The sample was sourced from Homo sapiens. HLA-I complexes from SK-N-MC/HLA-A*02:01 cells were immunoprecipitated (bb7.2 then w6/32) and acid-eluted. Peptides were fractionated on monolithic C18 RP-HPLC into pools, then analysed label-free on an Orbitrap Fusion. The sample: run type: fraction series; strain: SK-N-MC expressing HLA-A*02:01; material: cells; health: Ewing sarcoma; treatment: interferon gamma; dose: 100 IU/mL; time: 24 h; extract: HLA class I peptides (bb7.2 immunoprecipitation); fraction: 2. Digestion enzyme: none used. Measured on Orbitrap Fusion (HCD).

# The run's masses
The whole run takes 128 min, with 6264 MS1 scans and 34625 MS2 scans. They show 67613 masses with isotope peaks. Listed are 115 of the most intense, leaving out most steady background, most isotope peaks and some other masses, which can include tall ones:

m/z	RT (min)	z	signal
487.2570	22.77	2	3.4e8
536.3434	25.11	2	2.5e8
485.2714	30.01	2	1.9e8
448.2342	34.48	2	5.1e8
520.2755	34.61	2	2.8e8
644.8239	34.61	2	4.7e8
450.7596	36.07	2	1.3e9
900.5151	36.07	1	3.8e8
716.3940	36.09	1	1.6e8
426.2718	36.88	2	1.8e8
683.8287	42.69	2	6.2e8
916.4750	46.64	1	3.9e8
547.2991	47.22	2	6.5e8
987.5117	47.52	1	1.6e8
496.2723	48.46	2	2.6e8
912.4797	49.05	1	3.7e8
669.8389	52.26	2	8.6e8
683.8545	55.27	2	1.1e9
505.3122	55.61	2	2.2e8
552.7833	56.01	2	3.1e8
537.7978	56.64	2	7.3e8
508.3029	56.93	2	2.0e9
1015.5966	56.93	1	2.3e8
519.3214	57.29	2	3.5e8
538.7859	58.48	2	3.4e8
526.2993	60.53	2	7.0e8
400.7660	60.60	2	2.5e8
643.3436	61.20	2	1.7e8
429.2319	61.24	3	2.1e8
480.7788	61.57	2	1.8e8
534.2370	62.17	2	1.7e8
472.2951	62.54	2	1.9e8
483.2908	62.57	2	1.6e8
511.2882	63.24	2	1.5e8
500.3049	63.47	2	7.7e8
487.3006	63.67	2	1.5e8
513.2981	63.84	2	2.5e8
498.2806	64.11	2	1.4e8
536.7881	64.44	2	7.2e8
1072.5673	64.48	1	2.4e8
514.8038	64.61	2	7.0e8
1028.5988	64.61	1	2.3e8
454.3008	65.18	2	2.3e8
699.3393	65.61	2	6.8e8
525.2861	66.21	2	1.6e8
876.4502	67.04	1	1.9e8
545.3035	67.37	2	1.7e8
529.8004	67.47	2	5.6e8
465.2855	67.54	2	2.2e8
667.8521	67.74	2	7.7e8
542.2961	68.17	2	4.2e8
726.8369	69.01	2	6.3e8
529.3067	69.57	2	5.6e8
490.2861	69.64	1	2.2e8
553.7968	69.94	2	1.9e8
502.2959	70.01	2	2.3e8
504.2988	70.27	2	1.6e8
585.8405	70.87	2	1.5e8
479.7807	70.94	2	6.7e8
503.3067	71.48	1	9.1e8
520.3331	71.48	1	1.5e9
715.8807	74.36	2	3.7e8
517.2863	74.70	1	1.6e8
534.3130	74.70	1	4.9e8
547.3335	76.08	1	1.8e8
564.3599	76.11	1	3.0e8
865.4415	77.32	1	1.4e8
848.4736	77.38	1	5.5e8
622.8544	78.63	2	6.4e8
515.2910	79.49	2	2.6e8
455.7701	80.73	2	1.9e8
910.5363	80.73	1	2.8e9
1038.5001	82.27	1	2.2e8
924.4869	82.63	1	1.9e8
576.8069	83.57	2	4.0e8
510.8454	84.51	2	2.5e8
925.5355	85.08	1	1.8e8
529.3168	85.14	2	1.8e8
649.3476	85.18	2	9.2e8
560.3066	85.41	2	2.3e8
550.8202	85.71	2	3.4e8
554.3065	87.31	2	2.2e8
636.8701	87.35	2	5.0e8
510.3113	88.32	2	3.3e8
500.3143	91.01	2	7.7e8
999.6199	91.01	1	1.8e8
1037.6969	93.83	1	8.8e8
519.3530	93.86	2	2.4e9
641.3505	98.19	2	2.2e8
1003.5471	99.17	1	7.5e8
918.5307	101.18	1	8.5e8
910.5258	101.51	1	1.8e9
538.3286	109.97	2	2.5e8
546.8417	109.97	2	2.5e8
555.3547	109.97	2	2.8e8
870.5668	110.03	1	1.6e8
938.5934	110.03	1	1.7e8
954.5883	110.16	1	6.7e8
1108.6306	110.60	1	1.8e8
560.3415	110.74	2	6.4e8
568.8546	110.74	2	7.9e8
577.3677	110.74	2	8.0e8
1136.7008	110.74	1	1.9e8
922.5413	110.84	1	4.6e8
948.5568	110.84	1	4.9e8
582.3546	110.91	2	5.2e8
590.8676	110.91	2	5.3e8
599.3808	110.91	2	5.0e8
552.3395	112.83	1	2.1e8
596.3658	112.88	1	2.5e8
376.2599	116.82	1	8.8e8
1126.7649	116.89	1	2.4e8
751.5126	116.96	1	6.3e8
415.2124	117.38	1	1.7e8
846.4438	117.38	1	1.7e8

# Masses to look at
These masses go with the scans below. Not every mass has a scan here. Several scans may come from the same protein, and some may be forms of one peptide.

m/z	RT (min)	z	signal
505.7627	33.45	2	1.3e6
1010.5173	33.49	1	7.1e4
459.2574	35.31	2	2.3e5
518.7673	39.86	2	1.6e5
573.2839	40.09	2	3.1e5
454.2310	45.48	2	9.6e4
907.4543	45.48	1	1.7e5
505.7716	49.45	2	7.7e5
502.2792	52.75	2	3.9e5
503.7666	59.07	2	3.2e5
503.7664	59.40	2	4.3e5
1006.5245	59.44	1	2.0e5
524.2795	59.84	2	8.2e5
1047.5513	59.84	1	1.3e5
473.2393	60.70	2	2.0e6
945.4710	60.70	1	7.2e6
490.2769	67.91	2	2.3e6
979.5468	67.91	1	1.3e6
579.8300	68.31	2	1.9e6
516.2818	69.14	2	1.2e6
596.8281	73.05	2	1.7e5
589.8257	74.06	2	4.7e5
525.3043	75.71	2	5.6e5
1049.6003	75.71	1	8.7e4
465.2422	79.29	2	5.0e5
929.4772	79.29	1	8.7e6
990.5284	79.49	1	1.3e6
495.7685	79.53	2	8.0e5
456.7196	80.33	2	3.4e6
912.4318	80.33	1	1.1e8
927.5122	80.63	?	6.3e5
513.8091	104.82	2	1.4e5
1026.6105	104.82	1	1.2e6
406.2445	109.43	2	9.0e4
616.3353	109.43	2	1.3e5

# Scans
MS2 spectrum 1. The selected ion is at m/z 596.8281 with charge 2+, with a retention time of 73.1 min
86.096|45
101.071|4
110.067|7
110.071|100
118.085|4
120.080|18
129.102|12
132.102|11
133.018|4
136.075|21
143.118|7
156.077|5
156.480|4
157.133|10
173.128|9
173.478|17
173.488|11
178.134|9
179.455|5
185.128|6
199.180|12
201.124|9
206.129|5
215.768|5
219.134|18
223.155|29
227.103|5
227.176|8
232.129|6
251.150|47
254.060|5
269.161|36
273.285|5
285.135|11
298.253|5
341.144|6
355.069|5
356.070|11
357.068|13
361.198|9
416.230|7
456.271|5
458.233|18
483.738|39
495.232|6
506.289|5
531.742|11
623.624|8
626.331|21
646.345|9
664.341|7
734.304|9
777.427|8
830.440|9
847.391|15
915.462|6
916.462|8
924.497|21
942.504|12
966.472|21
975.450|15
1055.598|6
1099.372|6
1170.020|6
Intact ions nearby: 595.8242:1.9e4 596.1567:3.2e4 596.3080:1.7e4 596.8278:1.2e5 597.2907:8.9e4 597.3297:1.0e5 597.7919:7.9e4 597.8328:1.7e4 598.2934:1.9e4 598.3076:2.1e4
Best hit: HLQEVGLFHL [99%]
Source protein: DNA damage-binding protein 1 (DDB1, Q16531)
Matched peaks: 110.071 immonium H, 251.150 b2, 86.096 immonium L/I, 269.161 y2, 223.155 a2, 924.497 b8, 120.080 immonium F, 942.504 y8, 285.135 int(FH), 132.102 y1, 361.198 b3-H2O, 777.427 b7, 664.341 b6, 416.230 y3, 1055.598 y9, 101.071 immonium Q
Probable co-eluting peptide: AM(ox)SEIEGIQSL (2+), giving 219.134 y2, 646.345 y6, 734.304 b7, 847.391 b8, 975.450 b9

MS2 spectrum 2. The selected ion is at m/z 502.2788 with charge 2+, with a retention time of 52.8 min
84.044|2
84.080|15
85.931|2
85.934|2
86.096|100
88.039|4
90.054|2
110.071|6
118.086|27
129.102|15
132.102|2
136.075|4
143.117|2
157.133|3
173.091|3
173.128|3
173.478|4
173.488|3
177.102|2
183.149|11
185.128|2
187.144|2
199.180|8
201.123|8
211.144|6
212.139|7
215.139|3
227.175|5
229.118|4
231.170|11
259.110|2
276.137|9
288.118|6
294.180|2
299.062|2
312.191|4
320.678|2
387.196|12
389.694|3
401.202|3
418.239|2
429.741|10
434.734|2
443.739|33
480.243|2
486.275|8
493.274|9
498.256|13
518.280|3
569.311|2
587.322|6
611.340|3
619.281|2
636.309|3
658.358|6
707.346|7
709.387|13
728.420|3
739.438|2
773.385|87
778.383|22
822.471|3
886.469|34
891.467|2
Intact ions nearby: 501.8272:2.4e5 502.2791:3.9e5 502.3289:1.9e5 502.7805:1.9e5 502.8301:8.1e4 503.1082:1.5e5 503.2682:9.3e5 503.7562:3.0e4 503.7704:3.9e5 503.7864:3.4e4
Best hit: KM(ox)PITADLV [99%]
Source protein: Dual E2 ubiquitin-conjugating enzyme/E3 ubiquitin-protein ligase BIRC6 (BIRC6, Q9NR09)
Matched peaks: 86.096 immonium L/I, 773.385 b7, 886.469 b8, 443.739 b8++, 118.086 y1, 84.080 immonium K-NH3, 498.256 int(PITAD), 709.387 b7-CH4SO, 387.196 b7++, 183.149 int(PI-CO), 231.170 y2, 276.137 b2, 493.274 precursor-H2O++, 486.275 b4, 201.123 int(DL-CO), 212.139 b2-CH4SO, 211.144 int(PI), 288.118 int(TAD), 587.322 b5, 658.358 b6, 88.039 immonium D, 229.118 int(DL), 312.191 int(PIT), 822.471 b8-CH4SO, 518.280 y5, 173.091 int(TA), 728.420 y7, 215.139 int(IT), 611.340 int(PITADL), 401.202 int(ITAD), 294.180 int(PIT-H2O), 569.311 b5-H2O, 434.734 b8-H2O++, 259.110 b2-NH3, 187.144 int(IT-CO), 320.678 b6-H2O++

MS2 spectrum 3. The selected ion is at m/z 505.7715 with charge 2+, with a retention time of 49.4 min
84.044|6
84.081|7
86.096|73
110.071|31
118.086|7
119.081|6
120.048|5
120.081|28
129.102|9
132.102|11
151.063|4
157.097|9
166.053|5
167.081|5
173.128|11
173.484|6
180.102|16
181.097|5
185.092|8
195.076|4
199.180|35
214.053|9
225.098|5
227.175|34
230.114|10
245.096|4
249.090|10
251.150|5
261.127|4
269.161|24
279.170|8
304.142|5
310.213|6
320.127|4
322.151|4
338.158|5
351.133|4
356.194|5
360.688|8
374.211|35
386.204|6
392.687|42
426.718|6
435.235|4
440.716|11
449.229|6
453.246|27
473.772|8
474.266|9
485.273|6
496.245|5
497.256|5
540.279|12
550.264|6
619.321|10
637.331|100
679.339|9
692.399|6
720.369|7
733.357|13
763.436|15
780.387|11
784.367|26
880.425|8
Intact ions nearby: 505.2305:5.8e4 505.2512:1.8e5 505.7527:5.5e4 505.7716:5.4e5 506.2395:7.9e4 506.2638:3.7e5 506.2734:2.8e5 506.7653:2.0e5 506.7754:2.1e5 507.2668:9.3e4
Best hit: LLM(ox)PSPSHL [99%]
Source protein: Dual E2 ubiquitin-conjugating enzyme/E3 ubiquitin-protein ligase BIRC6 (BIRC6, Q9NR09)
Matched peaks: 637.331 y6, 86.096 immonium L/I, 392.687 y7++, 199.180 a2, 374.211 b3, 227.175 b2, 110.071 immonium H, 453.246 y4, 784.367 y7, 269.161 y2, 540.279 y5, 132.102 y1, 619.321 y6-H2O, 157.097 int(PS-CO), 360.688 y7-CH4SO++, 185.092 int(PS), 473.772 precursor-CH4SO++, 720.369 y7-CH4SO, 449.229 y8++, 310.213 b3-CH4SO, 167.081 int(PS-H2O), 356.194 y3, 225.098 int(SH), 497.256 precursor-NH3++, 304.142 int(PSH-H2O), 251.150 y2-H2O, 435.235 y4-H2O, 261.127 int(LM(ox)), 245.096 int(M(ox)P), 322.151 int(PSH)
Probable co-eluting peptide: TM(ox)AGKEVFL (2+), giving 249.090 b2, 279.170 y2, 320.127 b3, 692.399 y6, 733.357 b7, 763.436 y7, 880.425 b8

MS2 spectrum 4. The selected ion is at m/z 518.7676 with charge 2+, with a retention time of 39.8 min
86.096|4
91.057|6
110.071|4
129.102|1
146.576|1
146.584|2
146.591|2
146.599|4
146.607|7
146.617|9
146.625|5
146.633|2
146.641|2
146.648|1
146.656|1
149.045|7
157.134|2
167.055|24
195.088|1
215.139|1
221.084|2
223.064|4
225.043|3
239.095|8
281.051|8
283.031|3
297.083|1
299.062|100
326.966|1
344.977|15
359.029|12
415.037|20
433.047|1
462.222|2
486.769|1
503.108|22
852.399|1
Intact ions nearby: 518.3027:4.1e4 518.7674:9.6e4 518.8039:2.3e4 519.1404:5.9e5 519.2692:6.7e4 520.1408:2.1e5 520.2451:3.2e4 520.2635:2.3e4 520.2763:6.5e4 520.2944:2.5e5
Best hit: ALGHLEHM(ox)L [60%]
Source protein: Protein mono-ADP-ribosyltransferase PARP4 (PARP4, Q9UKK3), if the peptide is right
Matched peaks: 86.096 immonium L/I, 110.071 immonium H, 157.134 a2, 486.769 precursor-CH4SO++, 852.399 y7, 215.139 y2-CH4SO

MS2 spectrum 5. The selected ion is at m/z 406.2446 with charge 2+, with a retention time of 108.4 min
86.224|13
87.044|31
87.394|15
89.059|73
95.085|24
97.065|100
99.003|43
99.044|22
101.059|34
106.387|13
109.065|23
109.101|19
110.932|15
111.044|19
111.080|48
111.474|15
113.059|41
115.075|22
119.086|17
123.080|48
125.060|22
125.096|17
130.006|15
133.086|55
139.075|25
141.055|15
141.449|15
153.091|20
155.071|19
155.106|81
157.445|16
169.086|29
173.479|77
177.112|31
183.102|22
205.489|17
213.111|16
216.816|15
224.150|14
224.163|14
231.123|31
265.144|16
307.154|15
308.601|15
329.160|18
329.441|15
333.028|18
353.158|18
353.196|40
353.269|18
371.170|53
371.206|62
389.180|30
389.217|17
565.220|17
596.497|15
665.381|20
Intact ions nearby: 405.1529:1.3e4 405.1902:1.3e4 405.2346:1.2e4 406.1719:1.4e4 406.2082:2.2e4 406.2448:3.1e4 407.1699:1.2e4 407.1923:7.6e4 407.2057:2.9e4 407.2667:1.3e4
Best hit: no confident match

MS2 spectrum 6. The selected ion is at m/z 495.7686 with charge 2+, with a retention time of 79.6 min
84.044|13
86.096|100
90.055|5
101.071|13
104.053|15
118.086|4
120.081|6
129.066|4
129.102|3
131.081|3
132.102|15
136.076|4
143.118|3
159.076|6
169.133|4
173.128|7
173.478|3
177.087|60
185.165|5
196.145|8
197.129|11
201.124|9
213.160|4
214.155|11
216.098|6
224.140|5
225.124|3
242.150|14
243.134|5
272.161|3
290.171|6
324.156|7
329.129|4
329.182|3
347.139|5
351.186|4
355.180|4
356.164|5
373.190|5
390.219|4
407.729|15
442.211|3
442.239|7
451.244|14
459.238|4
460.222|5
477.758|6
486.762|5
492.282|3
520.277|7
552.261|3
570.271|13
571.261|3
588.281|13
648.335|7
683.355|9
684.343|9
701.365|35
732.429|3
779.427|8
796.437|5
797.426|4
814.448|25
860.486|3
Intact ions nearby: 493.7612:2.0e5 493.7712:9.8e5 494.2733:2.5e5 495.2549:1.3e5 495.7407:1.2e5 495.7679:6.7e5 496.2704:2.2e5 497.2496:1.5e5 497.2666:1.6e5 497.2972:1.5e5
Best hit: QIMSQILSA [99%]
Source protein: Dual E2 ubiquitin-conjugating enzyme/E3 ubiquitin-protein ligase BIRC6 (BIRC6, Q9NR09)
Matched peaks: 86.096 immonium L/I, 177.087 y2, 701.365 b6, 814.448 b7, 104.053 immonium M, 242.150 b2, 84.044 immonium Q-NH3, 570.271 b5-H2O, 101.071 a1, 588.281 b5, 214.155 a2, 201.124 int(LS), 683.355 b6-H2O, 684.343 b6-NH3, 173.128 int(LS-CO), 216.098 int(SQ), 290.171 y3, 159.076 y2-H2O, 90.055 y1, 356.164 b3-NH3, 373.190 b3, 224.140 b2-H2O, 460.222 b4, 796.437 b7-H2O, 347.139 int(MSQ), 486.762 precursor-H2O++, 329.129 int(MSQ-H2O), 797.426 b7-NH3, 355.180 b3-H2O, 272.161 y3-H2O, 329.182 int(SQI), 442.211 b4-H2O, 225.124 b2-NH3

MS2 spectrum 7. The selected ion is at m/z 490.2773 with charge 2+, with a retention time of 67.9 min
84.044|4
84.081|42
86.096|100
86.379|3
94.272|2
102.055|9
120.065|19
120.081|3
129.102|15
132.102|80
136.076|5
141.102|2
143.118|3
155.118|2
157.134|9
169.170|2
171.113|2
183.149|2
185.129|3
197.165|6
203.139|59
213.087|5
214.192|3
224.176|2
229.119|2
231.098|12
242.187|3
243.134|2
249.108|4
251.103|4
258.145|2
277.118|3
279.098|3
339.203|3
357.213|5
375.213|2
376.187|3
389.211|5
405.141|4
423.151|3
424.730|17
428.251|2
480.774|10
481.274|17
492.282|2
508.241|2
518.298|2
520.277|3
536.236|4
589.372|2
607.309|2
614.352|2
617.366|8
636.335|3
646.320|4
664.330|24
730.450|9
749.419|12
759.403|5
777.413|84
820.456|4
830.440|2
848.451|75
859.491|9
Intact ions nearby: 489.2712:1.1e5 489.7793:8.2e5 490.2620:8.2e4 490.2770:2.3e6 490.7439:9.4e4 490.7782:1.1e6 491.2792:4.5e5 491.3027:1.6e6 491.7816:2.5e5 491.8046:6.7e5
Best hit: KLDYSGIAL [99%]
Source protein: Adiponectin receptor protein 2 (ADIPOR2, Q86V24) (or a close relative)
Matched peaks: 86.096 immonium L/I, 777.413 b7, 132.102 y1, 848.451 b8, 203.139 y2, 84.081 immonium K-NH3, 664.330 b6, 424.730 b8++, 481.274 precursor-H2O++, 749.419 a7, 389.211 b7++, 759.403 b7-H2O, 136.076 immonium Y, 357.213 b3, 251.103 int(YS), 820.456 a8, 646.320 b6-H2O, 423.151 int(DYSG), 636.335 a6, 214.192 a2, 339.203 b3-H2O, 520.277 b4, 279.098 int(DY), 242.187 b2, 185.129 y2-H2O, 143.118 int(GI-CO), 830.440 b8-H2O, 224.176 b2-H2O, 492.282 a4, 607.309 b5, 171.113 int(GI), 258.145 int(SGI), 229.119 int(LD)

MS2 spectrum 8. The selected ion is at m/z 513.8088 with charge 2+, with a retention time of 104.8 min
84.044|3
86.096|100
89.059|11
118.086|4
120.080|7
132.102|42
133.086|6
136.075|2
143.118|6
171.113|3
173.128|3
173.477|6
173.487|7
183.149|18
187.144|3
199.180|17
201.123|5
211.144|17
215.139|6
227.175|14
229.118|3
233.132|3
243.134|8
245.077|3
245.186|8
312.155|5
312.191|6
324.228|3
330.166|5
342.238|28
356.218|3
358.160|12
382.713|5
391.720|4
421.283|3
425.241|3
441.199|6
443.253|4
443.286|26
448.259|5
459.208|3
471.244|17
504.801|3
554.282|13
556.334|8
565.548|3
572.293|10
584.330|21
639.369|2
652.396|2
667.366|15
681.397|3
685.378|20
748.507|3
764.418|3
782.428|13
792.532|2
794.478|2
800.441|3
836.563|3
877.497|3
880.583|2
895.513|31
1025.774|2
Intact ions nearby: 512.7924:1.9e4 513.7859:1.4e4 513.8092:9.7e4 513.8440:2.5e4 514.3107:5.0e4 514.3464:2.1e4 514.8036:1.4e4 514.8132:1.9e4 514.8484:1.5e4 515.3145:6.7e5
Best hit: ILEDITPLI [99%]
Source protein: Protein PALS2 (PALS2, Q9NZW5)
Matched peaks: 86.096 immonium L/I, 132.102 y1, 895.513 b8, 342.238 y3, 443.286 y4, 584.330 b5, 685.378 b6, 183.149 int(PL-CO), 471.244 b4, 199.180 a2, 211.144 int(PL), 667.366 b6-H2O, 227.175 b2, 782.428 b7, 358.160 int(LED), 243.134 int(LE), 245.186 y2, 556.334 a5, 215.139 int(IT), 312.191 int(ITP), 312.155 int(DIT-H2O), 201.123 int(DI-CO), 330.166 int(DIT), 443.253 a4, 504.801 precursor-H2O++, 324.228 y3-H2O, 245.077 int(ED), 800.441 y7, 229.118 int(DI), 764.418 b7-H2O, 187.144 int(IT-CO), 84.044 immonium E-H2O, 356.218 b3, 877.497 b8-H2O, 459.208 int(EDIT)

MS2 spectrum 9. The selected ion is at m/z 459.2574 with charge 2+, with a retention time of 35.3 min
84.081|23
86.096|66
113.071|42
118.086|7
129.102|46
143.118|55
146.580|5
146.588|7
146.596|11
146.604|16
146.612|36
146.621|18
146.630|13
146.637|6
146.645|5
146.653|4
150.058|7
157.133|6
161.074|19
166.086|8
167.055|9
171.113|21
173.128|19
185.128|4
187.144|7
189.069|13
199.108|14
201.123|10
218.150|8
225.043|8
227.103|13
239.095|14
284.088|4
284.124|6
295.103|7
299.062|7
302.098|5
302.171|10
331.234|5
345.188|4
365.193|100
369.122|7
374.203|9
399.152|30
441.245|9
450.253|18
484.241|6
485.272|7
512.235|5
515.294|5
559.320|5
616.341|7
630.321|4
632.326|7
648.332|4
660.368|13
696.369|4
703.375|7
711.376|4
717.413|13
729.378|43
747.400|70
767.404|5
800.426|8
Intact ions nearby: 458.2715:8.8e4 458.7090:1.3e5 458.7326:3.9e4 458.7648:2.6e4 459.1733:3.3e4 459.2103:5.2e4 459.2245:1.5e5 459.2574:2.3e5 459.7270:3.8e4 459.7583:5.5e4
Best hit: GLSTRTPSV [99%]
Source protein: Zinc finger protein 362 (ZNF362, Q5T0B9)
Matched peaks: 747.400 y7, 86.096 immonium L/I, 143.118 a2, 171.113 b2, 173.128 int(LS-CO), 450.253 precursor-H2O++, 199.108 int(TP), 660.368 y6, 302.171 y3, 201.123 int(LS), 374.203 y7++, 800.426 b8, 118.086 y1, 616.341 b6, 559.320 y5, 515.294 b5, 345.188 int(STR), 696.369 b7-NH3

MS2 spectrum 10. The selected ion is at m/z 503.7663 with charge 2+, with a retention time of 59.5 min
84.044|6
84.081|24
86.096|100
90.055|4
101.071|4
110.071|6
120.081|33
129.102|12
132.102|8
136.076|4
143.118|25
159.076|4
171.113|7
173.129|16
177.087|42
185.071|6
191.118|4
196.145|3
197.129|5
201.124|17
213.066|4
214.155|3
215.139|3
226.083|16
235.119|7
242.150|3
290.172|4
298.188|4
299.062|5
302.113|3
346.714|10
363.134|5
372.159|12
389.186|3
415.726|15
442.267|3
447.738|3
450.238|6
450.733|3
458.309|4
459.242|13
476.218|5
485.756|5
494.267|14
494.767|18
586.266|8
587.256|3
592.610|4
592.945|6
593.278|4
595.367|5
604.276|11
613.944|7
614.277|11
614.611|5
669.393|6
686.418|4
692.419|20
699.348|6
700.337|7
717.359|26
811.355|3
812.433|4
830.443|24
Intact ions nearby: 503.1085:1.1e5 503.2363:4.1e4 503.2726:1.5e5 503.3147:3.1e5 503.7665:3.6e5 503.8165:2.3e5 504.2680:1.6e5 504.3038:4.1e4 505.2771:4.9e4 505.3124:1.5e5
Against scan 6, the neutral mass is about 16.00 Da heavier. Shared peaks include that scan's b2, y1, y2 and y3. Shifted by that mass: that scan's b3 to 389.186, b4 to 476.218, b5 to 604.276, b6 to 717.359, b7 to 830.443.
Best hit: QIM(ox)SQILSA [99%]
Source protein: Dual E2 ubiquitin-conjugating enzyme/E3 ubiquitin-protein ligase BIRC6 (BIRC6, Q9NR09)
Matched peaks: 86.096 immonium L/I, 177.087 y2, 717.359 b6, 830.443 b7, 201.124 int(LS), 173.129 int(LS-CO), 372.159 b3-NH3, 604.276 b5, 586.266 b5-H2O, 700.337 b6-NH3, 84.044 immonium Q-NH3, 699.348 b6-H2O, 476.218 b4, 363.134 int(M(ox)SQ), 290.172 y3, 90.055 y1, 101.071 a1, 159.076 y2-H2O, 812.433 b7-H2O, 389.186 b3, 214.155 a2, 242.150 b2, 442.267 int(SQIL)

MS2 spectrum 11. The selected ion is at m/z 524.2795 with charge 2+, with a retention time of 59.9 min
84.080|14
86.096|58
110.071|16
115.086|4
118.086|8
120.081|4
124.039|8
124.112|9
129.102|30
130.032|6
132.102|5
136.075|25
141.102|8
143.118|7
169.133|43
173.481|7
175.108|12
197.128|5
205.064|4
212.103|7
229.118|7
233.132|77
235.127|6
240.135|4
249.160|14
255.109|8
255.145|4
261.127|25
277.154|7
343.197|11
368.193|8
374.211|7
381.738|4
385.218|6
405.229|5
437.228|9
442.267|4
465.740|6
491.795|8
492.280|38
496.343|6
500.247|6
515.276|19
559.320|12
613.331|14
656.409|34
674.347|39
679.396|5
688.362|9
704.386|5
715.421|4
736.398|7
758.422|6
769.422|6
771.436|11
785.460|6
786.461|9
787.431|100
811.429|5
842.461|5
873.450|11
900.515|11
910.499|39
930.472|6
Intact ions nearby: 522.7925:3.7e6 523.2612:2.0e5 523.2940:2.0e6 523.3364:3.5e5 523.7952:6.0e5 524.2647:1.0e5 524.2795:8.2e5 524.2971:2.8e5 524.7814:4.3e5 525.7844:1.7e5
Best hit: M(ox)IIDRLDGV [99%]
Source protein: Outer dynein arm-docking complex subunit 2 (ODAD2, Q5T2S8)
Matched peaks: 787.431 y7, 233.132 a2, 86.096 immonium L/I, 674.347 y6, 492.280 precursor-CH4SO++, 261.127 b2, 515.276 precursor-H2O++, 559.320 y5, 175.108 y2, 900.515 y8, 873.450 b7, 437.228 b7++, 118.086 y1, 374.211 b3, 229.118 int(ID), 758.422 b6, 930.472 b8, 465.740 b8++, 769.422 y7-H2O, 385.218 y7-H2O++, 500.247 int(DRLD), 197.128 b2-CH4SO

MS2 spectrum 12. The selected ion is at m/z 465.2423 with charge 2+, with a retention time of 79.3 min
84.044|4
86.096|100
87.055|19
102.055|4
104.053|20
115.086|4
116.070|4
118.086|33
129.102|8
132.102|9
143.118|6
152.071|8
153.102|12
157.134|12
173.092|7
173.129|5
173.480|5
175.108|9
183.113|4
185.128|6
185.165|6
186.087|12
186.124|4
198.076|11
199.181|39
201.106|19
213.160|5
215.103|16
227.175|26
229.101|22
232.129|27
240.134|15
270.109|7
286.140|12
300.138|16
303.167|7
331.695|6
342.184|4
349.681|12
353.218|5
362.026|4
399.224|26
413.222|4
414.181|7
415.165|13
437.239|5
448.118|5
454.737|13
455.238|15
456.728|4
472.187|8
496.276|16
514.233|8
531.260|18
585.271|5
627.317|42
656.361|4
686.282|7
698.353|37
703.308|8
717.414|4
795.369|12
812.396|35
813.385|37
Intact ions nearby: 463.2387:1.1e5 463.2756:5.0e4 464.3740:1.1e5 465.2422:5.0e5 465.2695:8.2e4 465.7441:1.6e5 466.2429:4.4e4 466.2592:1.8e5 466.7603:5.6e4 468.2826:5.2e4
Best hit: LLGDPMANV [99%]
Source protein: Protein YIF1A (YIF1A, O95070)
Matched peaks: 86.096 immonium L/I, 627.317 b6, 199.181 a2, 698.353 b7, 812.396 b8, 118.086 y1, 232.129 y2, 399.224 b4, 227.175 b2, 229.101 int(PM), 104.053 immonium M, 201.106 int(PM-CO), 87.055 immonium N, 531.260 y5, 215.103 y2-NH3, 300.138 int(PMA), 496.276 b5, 415.165 int(DPMA), 186.087 int(AN), 286.140 y3-NH3, 795.369 b8-NH3, 703.308 y7, 514.233 y5-NH3, 414.181 int(PMAN), 303.167 y3, 270.109 int(GDP), 686.282 y7-NH3, 456.728 precursor-NH3++

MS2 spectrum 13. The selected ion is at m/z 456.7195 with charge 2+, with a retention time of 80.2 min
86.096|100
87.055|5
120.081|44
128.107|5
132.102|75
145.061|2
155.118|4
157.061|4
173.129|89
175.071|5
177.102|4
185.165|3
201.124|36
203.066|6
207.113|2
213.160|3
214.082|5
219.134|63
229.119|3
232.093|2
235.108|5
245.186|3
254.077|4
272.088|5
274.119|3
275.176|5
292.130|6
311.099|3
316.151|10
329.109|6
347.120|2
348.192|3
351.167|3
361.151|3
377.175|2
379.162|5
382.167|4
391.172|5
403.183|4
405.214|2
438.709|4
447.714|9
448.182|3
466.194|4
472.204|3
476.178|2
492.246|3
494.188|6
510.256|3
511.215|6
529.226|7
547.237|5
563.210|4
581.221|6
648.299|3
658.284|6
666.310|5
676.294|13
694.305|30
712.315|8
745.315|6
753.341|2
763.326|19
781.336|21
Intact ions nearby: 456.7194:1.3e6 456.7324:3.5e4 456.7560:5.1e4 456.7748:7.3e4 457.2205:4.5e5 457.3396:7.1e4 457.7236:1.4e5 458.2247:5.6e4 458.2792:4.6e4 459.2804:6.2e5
Best hit: SLDSSGFSL [99%]
Source protein: Protein mono-ADP-ribosyltransferase PARP4 (PARP4, Q9UKK3)
Matched peaks: 86.096 immonium L/I, 173.129 a2, 132.102 y1, 219.134 y2, 120.081 immonium F, 201.124 b2, 694.305 b7, 781.336 b8, 763.326 b8-H2O, 676.294 b7-H2O, 316.151 b3, 447.714 precursor-H2O++, 712.315 y7, 529.226 b6-H2O, 203.066 int(DS), 292.130 int(SGF), 666.310 a7, 547.237 b6, 235.108 int(FS), 214.082 int(SSG-H2O), 379.162 int(SSGF), 175.071 int(SS), 403.183 b4, 157.061 int(SS-H2O), 274.119 int(SGF-H2O), 229.119 int(LD), 510.256 y5, 348.192 y3-H2O, 472.204 b5-H2O, 492.246 y5-H2O, 405.214 y4-H2O, 753.341 a8, 232.093 int(SSG), 145.061 int(SG), 207.113 int(FS-CO), 347.120 int(DSSG)

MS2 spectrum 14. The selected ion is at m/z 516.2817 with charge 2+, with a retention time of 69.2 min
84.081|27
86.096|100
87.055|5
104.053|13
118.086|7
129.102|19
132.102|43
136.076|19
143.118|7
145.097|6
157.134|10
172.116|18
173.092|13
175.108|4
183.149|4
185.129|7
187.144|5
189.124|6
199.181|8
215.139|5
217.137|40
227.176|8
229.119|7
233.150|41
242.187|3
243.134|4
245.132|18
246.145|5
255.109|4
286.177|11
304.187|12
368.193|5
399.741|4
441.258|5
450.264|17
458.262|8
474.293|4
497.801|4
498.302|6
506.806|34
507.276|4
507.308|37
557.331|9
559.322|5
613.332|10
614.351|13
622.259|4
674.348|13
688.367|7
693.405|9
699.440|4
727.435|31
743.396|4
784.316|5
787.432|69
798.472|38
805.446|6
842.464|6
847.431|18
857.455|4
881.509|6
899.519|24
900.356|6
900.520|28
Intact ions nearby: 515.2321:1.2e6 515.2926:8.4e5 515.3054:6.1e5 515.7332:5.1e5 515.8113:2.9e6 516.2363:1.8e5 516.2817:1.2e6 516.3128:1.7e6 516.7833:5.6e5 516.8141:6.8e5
Relative to scan 11, this peptide measures about 16.00 Da lighter. The peaks in common include that scan's y1, y2, y5, y6, y7 and y8. Shifted by that mass: scan 11's b2 to 245.132, b7 to 857.455.
Best hit: MIIDRLDGV [99%]
Source protein: Outer dynein arm-docking complex subunit 2 (ODAD2, Q5T2S8)
Matched peaks: 86.096 immonium L/I, 787.432 y7, 217.137 a2, 900.520 y8, 245.132 b2, 104.053 immonium M, 674.348 y6, 118.086 y1, 498.302 int(IIDR), 559.322 y5, 857.455 b7, 507.276 precursor-H2O++, 175.108 y2
Probable co-eluting peptide: KLTDVGIATL (2+), giving 132.102 y1, 233.150 y2, 242.187 b2, 304.187 y3, 458.262 b4, 474.293 y5, 557.331 b5, 614.351 b6, 727.435 b7, 798.472 b8, 899.519 b9

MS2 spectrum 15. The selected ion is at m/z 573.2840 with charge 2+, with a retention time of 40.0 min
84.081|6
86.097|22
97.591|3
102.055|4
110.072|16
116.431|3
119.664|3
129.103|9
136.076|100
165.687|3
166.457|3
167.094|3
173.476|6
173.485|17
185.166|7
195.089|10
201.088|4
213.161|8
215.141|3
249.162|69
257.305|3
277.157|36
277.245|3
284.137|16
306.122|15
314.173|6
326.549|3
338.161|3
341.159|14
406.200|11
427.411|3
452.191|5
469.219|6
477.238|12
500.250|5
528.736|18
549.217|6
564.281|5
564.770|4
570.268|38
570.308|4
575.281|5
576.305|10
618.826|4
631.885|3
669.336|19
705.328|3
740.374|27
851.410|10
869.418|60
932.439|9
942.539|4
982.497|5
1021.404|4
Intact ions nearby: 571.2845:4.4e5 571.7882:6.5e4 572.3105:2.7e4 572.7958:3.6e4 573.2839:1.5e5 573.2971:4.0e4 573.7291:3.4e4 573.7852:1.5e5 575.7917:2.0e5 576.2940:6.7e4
Best hit: YLEAVTQGHGA [99%]
Source protein: Protein mono-ADP-ribosyltransferase PARP4 (PARP4, Q9UKK3)
Matched peaks: 136.076 immonium Y, 249.162 a2, 869.418 y9, 570.268 y6, 277.157 b2, 740.374 y8, 86.097 immonium L/I, 669.336 y7, 110.072 immonium H, 284.137 y3, 341.159 y4, 477.238 b4, 406.200 b3, 851.410 y9-H2O, 195.089 int(GH), 576.305 b5, 469.219 y5, 314.173 int(LEA), 982.497 y10, 500.250 b9++, 564.281 precursor-H2O++, 452.191 y5-NH3, 564.770 precursor-NH3++, 102.055 immonium E, 201.088 int(EA), 167.094 int(GH-CO)

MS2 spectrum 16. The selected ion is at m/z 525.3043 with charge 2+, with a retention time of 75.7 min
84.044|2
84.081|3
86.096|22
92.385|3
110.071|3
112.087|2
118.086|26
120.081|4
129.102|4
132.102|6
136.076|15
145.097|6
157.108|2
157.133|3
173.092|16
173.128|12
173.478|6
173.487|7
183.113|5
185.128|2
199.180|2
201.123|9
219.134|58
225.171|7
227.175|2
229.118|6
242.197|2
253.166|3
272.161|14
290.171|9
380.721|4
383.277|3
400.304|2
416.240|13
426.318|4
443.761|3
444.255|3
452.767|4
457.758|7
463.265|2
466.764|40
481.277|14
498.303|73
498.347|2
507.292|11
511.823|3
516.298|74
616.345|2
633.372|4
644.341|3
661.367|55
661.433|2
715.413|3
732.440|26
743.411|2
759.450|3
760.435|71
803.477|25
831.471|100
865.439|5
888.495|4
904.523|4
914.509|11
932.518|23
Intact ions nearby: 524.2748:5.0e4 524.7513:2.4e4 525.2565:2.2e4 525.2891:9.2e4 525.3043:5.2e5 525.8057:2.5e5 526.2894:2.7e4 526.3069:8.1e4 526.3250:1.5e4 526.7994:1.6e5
Best hit: RLLDYVATV [99%]
Source protein: Dual E2 ubiquitin-conjugating enzyme/E3 ubiquitin-protein ligase BIRC6 (BIRC6, Q9NR09)
Matched peaks: 831.471 b7, 516.298 precursor-H2O++, 498.303 b4, 760.435 b6, 219.134 y2, 661.367 b5, 466.764 b8++, 118.086 y1, 732.440 a6, 803.477 a7, 932.518 b8, 86.096 immonium L/I, 173.092 int(AT), 136.076 immonium Y, 481.277 b4-NH3, 272.161 y3-H2O, 416.240 b7++, 914.509 b8-H2O, 201.123 y2-H2O, 290.171 y3, 457.758 b8-H2O++, 145.097 int(AT-CO), 229.118 int(LD), 633.372 a5, 904.523 a8, 380.721 b6++, 644.341 b5-NH3, 383.277 b3, 253.166 b2-NH3, 112.087 immonium R-NH3, 743.411 b6-NH3, 227.175 int(LL), 242.197 a2, 199.180 int(LL-CO)

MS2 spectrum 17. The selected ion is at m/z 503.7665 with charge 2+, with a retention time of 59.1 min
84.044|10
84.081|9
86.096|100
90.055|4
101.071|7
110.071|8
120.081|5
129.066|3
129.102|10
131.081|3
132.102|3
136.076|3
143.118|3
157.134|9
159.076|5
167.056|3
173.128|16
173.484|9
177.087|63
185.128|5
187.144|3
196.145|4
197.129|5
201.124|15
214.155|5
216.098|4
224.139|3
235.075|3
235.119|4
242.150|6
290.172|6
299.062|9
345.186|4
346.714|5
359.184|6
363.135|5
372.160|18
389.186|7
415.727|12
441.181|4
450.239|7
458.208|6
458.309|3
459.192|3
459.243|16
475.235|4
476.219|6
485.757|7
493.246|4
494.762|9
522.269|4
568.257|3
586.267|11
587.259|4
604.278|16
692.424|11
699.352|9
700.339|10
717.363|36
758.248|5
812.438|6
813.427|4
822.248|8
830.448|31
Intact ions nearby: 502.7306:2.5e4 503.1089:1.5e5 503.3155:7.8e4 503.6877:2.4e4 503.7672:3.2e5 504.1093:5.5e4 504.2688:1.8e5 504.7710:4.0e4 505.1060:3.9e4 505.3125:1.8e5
The same precursor as scan 10 and at about the same time. Shared peaks include scan 10's b3, b4, b5, b6, b7, y1, y2 and y3.
Best hit: QIM(ox)SQILSA [99%]
Source protein: Dual E2 ubiquitin-conjugating enzyme/E3 ubiquitin-protein ligase BIRC6 (BIRC6, Q9NR09)
Matched peaks: 86.096 immonium L/I, 177.087 y2, 717.363 b6, 830.448 b7, 372.160 b3-NH3, 173.128 int(LS-CO), 604.278 b5, 201.124 int(LS), 586.267 b5-H2O, 84.044 immonium Q-NH3, 700.339 b6-NH3, 699.352 b6-H2O, 494.762 precursor-H2O++, 389.186 b3, 101.071 a1, 812.438 b7-H2O, 242.150 b2, 476.219 b4, 458.208 b4-H2O, 290.172 y3, 159.076 y2-H2O, 214.155 a2, 363.135 int(M(ox)SQ), 90.055 y1, 813.427 b7-NH3, 216.098 int(SQ), 224.139 b2-H2O, 459.192 b4-NH3, 235.075 int(M(ox)S)

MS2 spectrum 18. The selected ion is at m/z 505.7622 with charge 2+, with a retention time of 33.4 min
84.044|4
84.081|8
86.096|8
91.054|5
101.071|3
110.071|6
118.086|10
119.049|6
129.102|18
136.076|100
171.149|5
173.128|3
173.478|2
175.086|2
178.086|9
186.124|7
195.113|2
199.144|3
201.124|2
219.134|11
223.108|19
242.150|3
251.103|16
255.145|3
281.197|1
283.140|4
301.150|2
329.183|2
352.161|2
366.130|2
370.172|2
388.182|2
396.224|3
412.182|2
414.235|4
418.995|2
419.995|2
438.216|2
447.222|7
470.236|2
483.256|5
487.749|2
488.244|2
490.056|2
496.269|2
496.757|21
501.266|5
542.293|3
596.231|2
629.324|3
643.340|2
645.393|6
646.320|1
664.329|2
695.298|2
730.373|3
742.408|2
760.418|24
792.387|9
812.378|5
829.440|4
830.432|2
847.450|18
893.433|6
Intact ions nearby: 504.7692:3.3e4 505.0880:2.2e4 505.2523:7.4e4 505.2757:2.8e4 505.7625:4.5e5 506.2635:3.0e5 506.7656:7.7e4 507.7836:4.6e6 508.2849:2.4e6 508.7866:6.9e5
Best hit: YSDGKLQTV [99%]
Source protein: DNA damage-binding protein 1 (DDB1, Q16531)
Matched peaks: 136.076 immonium Y, 760.418 y7, 496.757 precursor-H2O++, 223.108 a2, 847.450 y8, 251.103 b2, 219.134 y2, 118.086 y1, 792.387 b7, 86.096 immonium L/I, 84.081 immonium K-NH3, 186.124 int(GK), 447.222 b8++, 893.433 b8, 645.393 y6, 414.235 int(DGKL), 84.044 immonium Q-NH3, 829.440 y8-H2O, 242.150 int(LQ), 101.071 immonium Q, 438.216 b8-H2O++, 742.408 y7-H2O, 388.182 b7-NH3++, 329.183 y3-H2O, 830.432 y8-NH3, 301.150 int(DGK), 201.124 y2-H2O, 366.130 b3, 664.329 b6, 646.320 b6-H2O

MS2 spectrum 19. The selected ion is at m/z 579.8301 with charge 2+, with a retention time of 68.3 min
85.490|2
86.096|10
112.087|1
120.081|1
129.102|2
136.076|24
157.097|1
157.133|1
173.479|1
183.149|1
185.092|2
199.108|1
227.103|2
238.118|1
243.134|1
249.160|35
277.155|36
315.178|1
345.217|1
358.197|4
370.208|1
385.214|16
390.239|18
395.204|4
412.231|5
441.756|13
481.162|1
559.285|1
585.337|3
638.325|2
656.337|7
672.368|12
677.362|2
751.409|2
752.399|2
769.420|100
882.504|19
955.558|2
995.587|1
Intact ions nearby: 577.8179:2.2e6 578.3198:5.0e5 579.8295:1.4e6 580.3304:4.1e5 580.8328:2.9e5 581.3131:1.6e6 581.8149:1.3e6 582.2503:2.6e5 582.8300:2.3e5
Best hit: YLLPSARPEL [99%]
Source protein: Dual E2 ubiquitin-conjugating enzyme/E3 ubiquitin-protein ligase BIRC6 (BIRC6, Q9NR09)
Matched peaks: 769.420 y7, 277.155 b2, 249.160 a2, 136.076 immonium Y, 882.504 y8, 390.239 b3, 385.214 y7++, 441.756 y8++, 672.368 y6, 86.096 immonium L/I, 412.231 int(PSAR), 358.197 y3, 585.337 y5, 638.325 int(PSARPE), 227.103 int(PE), 752.399 y7-NH3, 185.092 int(PS), 751.409 y7-H2O, 157.097 int(PS-CO), 315.178 int(SAR), 112.087 immonium R-NH3, 199.108 int(PE-CO), 243.134 y2-H2O, 995.587 y9

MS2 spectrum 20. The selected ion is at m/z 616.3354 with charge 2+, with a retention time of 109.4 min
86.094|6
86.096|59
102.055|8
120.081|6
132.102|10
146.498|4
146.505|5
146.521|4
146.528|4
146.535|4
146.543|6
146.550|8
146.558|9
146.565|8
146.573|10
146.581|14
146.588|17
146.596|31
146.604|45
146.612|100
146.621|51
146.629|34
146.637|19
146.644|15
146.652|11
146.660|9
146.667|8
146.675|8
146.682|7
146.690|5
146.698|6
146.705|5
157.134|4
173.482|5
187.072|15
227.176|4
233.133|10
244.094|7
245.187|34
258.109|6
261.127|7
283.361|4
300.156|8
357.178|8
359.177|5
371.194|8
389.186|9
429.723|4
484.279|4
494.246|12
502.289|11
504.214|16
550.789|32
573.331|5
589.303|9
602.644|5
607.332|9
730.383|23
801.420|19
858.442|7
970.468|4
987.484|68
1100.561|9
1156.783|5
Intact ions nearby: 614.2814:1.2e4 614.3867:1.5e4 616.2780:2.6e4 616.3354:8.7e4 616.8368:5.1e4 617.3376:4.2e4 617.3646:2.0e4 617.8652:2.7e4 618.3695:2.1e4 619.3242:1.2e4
Best hit: M(ox)LQDILAGELL [99%]
Source protein: Dual E2 ubiquitin-conjugating enzyme/E3 ubiquitin-protein ligase BIRC6 (BIRC6, Q9NR09)
Matched peaks: 987.484 b9, 86.096 immonium L/I, 245.187 y2, 730.383 b6, 801.420 b7, 504.214 b4, 502.289 y5, 233.133 a2, 132.102 y1, 607.332 precursor-H2O++, 389.186 b3, 1100.561 b10, 102.055 immonium E, 357.178 int(LQD), 371.194 int(LAGE), 300.156 int(GEL), 858.442 b8, 261.127 b2, 258.109 int(AGE), 484.279 y5-H2O, 227.176 y2-H2O

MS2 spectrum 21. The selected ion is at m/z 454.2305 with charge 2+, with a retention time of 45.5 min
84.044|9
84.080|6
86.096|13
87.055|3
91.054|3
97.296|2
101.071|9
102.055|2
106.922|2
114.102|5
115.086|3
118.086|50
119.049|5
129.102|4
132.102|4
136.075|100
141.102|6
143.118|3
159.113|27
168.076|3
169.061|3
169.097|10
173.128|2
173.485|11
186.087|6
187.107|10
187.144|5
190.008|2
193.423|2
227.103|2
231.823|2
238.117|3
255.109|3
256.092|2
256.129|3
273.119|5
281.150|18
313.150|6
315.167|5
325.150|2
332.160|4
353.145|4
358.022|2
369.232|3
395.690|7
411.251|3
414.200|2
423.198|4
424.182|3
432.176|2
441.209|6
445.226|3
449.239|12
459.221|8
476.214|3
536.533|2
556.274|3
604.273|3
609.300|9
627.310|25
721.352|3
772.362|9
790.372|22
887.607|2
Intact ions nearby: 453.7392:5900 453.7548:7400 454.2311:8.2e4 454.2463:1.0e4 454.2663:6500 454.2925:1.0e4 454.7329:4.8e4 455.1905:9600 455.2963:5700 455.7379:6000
Best hit: SVQGSPAYV [99%]
Source protein: Dual E2 ubiquitin-conjugating enzyme/E3 ubiquitin-protein ligase BIRC6 (BIRC6, Q9NR09)
Matched peaks: 136.075 immonium Y, 118.086 y1, 159.113 a2, 627.310 b7, 790.372 b8, 281.150 y2, 449.239 y4, 187.107 b2, 169.097 b2-H2O, 101.071 immonium Q, 772.362 b8-H2O, 84.044 immonium Q-NH3, 609.300 b7-H2O, 459.221 b5, 313.150 int(GSPA), 186.087 int(QG), 441.209 b5-H2O, 273.119 int(QGS), 315.167 b3, 332.160 int(PAY), 445.226 precursor-H2O++, 255.109 int(QGS-H2O), 256.129 int(SPA), 721.352 y7, 238.117 int(SPA-H2O), 556.274 b6

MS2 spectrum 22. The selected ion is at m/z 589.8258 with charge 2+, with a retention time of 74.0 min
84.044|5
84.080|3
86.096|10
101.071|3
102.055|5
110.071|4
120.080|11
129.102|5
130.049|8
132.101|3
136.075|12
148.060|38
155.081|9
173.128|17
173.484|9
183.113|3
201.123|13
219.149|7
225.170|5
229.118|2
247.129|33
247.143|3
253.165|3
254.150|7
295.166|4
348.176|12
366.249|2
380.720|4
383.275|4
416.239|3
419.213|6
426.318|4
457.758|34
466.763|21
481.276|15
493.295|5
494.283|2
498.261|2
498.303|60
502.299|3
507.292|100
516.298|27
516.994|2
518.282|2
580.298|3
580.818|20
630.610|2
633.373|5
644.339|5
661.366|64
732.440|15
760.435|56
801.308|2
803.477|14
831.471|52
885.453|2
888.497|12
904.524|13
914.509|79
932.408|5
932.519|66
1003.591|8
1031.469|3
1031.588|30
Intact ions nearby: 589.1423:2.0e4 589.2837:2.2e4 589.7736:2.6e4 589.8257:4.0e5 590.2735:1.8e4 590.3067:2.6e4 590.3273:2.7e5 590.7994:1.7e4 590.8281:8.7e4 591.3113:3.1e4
Relative to scan 16, this peptide measures about 129.04 Da heavier. Recurring here: that scan's b4, b5, b6, b6++, b7, b7++, b8 and b8++. Shifted by that mass: scan 16's y1 to 247.129 (y2 here), y2 to 348.176 (y3 here), y3 to 419.213 (y4 here).
Best hit: RLLDYVATVE [99%]
Source protein: Dual E2 ubiquitin-conjugating enzyme/E3 ubiquitin-protein ligase BIRC6 (BIRC6, Q9NR09)
Matched peaks: 507.292 b9-H2O++, 914.509 b8-H2O, 932.519 b8, 661.366 b5, 498.303 b4, 760.435 b6, 831.471 b7, 148.060 y1, 457.758 b8-H2O++, 247.129 y2, 1031.588 b9, 516.298 b9++, 466.763 b8++, 580.818 precursor-H2O++, 173.128 int(TV-CO), 732.440 a6, 481.276 b4-NH3, 803.477 a7, 201.123 int(TV), 904.524 a8, 136.075 immonium Y, 348.176 y3, 86.096 immonium L/I, 1003.591 a9, 130.049 y1-H2O, 419.213 y4, 84.044 immonium E-H2O, 102.055 immonium E, 644.339 b5-NH3, 633.373 a5, 383.275 b3, 380.720 b6++, 416.239 b7++, 253.165 b2-NH3, 183.113 int(TV-H2O), 518.282 y5, 229.118 y2-H2O, 366.249 b3-NH3

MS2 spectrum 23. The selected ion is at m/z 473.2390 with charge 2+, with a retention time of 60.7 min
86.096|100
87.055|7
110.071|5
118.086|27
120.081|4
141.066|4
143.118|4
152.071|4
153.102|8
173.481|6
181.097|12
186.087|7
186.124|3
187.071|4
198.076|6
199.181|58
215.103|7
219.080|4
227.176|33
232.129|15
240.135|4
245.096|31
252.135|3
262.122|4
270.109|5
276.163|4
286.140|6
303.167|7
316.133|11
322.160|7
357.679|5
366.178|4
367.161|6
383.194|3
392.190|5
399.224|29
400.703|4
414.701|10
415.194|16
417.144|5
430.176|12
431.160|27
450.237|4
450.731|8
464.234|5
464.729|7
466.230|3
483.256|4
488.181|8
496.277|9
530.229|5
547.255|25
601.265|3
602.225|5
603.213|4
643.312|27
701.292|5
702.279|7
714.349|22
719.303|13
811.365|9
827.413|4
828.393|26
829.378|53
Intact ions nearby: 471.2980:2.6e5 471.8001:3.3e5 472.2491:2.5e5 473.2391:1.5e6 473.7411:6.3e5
Compared with scan 12, the neutral mass is about 15.99 Da heavier. Shared peaks include scan 12's b2, b4, b5, y1, y2 and y3. Shifted by that mass: that scan's b6 to 643.312, b7 to 714.349, b8 to 828.393, y5 to 547.255, y7 to 719.303.
Best hit: LLGDPM(ox)ANV [99%]
Source protein: Protein YIF1A (YIF1A, O95070)
Matched peaks: 86.096 immonium L/I, 199.181 a2, 227.176 b2, 245.096 int(PM(ox)), 399.224 b4, 118.086 y1, 643.312 b6, 431.160 int(DPM(ox)A), 828.393 b8, 547.255 y5, 714.349 b7, 232.129 y2, 719.303 y7, 430.176 int(PM(ox)AN), 316.133 int(PM(ox)A), 496.277 b5, 811.365 b8-NH3, 702.279 y7-NH3, 215.103 y2-NH3, 186.087 int(AN), 464.729 precursor-NH3++, 87.055 immonium N, 303.167 y3, 286.140 y3-NH3, 464.234 precursor-H2O++, 417.144 int(GDPM(ox)), 701.292 y7-H2O, 530.229 y5-NH3, 270.109 int(GDP), 483.256 y5-CH4SO, 219.080 int(M(ox)A), 383.194 int(LGDP)

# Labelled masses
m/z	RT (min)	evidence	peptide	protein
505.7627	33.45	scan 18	YSDGKLQTV	DDB1
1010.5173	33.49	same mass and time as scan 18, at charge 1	YSDGKLQTV	DDB1
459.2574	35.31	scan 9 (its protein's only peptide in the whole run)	GLSTRTPSV	ZNF362 (rests on one peptide)
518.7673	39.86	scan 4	ALGHLEHM(ox)L (uncertain)	PARP4, if the peptide is right
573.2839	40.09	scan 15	YLEAVTQGHGA	PARP4
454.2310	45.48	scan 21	SVQGSPAYV	BIRC6
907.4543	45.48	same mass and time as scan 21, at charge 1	SVQGSPAYV	BIRC6
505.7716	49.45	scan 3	LLM(ox)PSPSHL	BIRC6
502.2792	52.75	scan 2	KM(ox)PITADLV	BIRC6
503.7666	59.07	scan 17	QIM(ox)SQILSA	BIRC6
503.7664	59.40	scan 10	QIM(ox)SQILSA	BIRC6
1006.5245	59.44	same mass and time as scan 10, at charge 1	QIM(ox)SQILSA	BIRC6
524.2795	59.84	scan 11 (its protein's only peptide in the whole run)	M(ox)IIDRLDGV	ODAD2 (rests on one peptide)
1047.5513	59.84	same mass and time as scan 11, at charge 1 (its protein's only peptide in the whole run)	M(ox)IIDRLDGV	ODAD2 (rests on one peptide)
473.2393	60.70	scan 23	LLGDPM(ox)ANV	YIF1A
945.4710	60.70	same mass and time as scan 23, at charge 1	LLGDPM(ox)ANV	YIF1A
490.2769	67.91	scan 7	KLDYSGIAL	ADIPOR2 (or a close relative)
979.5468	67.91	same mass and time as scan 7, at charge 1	KLDYSGIAL	ADIPOR2 (or a close relative)
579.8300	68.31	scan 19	YLLPSARPEL	BIRC6
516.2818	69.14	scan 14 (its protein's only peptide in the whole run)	MIIDRLDGV	ODAD2 (rests on one peptide)
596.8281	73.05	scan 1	HLQEVGLFHL	DDB1
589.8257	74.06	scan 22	RLLDYVATVE	BIRC6
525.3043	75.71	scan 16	RLLDYVATV	BIRC6
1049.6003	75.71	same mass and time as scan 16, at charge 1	RLLDYVATV	BIRC6
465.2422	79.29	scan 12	LLGDPMANV	YIF1A
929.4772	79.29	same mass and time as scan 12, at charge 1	LLGDPMANV	YIF1A
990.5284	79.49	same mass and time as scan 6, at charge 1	QIMSQILSA	BIRC6
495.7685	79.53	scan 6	QIMSQILSA	BIRC6
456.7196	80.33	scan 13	SLDSSGFSL	PARP4
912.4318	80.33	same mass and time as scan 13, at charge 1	SLDSSGFSL	PARP4
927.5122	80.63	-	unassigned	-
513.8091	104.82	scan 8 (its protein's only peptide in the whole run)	ILEDITPLI	PALS2 (rests on one peptide)
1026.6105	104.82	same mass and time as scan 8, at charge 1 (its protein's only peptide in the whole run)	ILEDITPLI	PALS2 (rests on one peptide)
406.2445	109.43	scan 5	unassigned	-
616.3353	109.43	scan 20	M(ox)LQDILAGELL	BIRC6

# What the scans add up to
- Scans 1 and 18: 2 peptides of DNA damage-binding protein 1 (DDB1, Q16531). These scans cover residues 853-861 and 991-1000 of its 1140 residues.
- Scans 2, 3, 6, 10, 16, 17, 19, 20, 21 and 22: 8 peptides of Dual E2 ubiquitin-conjugating enzyme/E3 ubiquitin-protein ligase BIRC6 (BIRC6, Q9NR09). These scans cover residues 261-270, 2177-2186, 2411-2421, 2972-2980, 2989-2997, 3486-3494 and 3675-3683 of its 4857 residues.
- Scans 13 and 15: 2 peptides of Protein mono-ADP-ribosyltransferase PARP4 (PARP4, Q9UKK3). These scans cover residues 693-703 and 823-831 of its 1724 residues. Scan 4 may belong here too.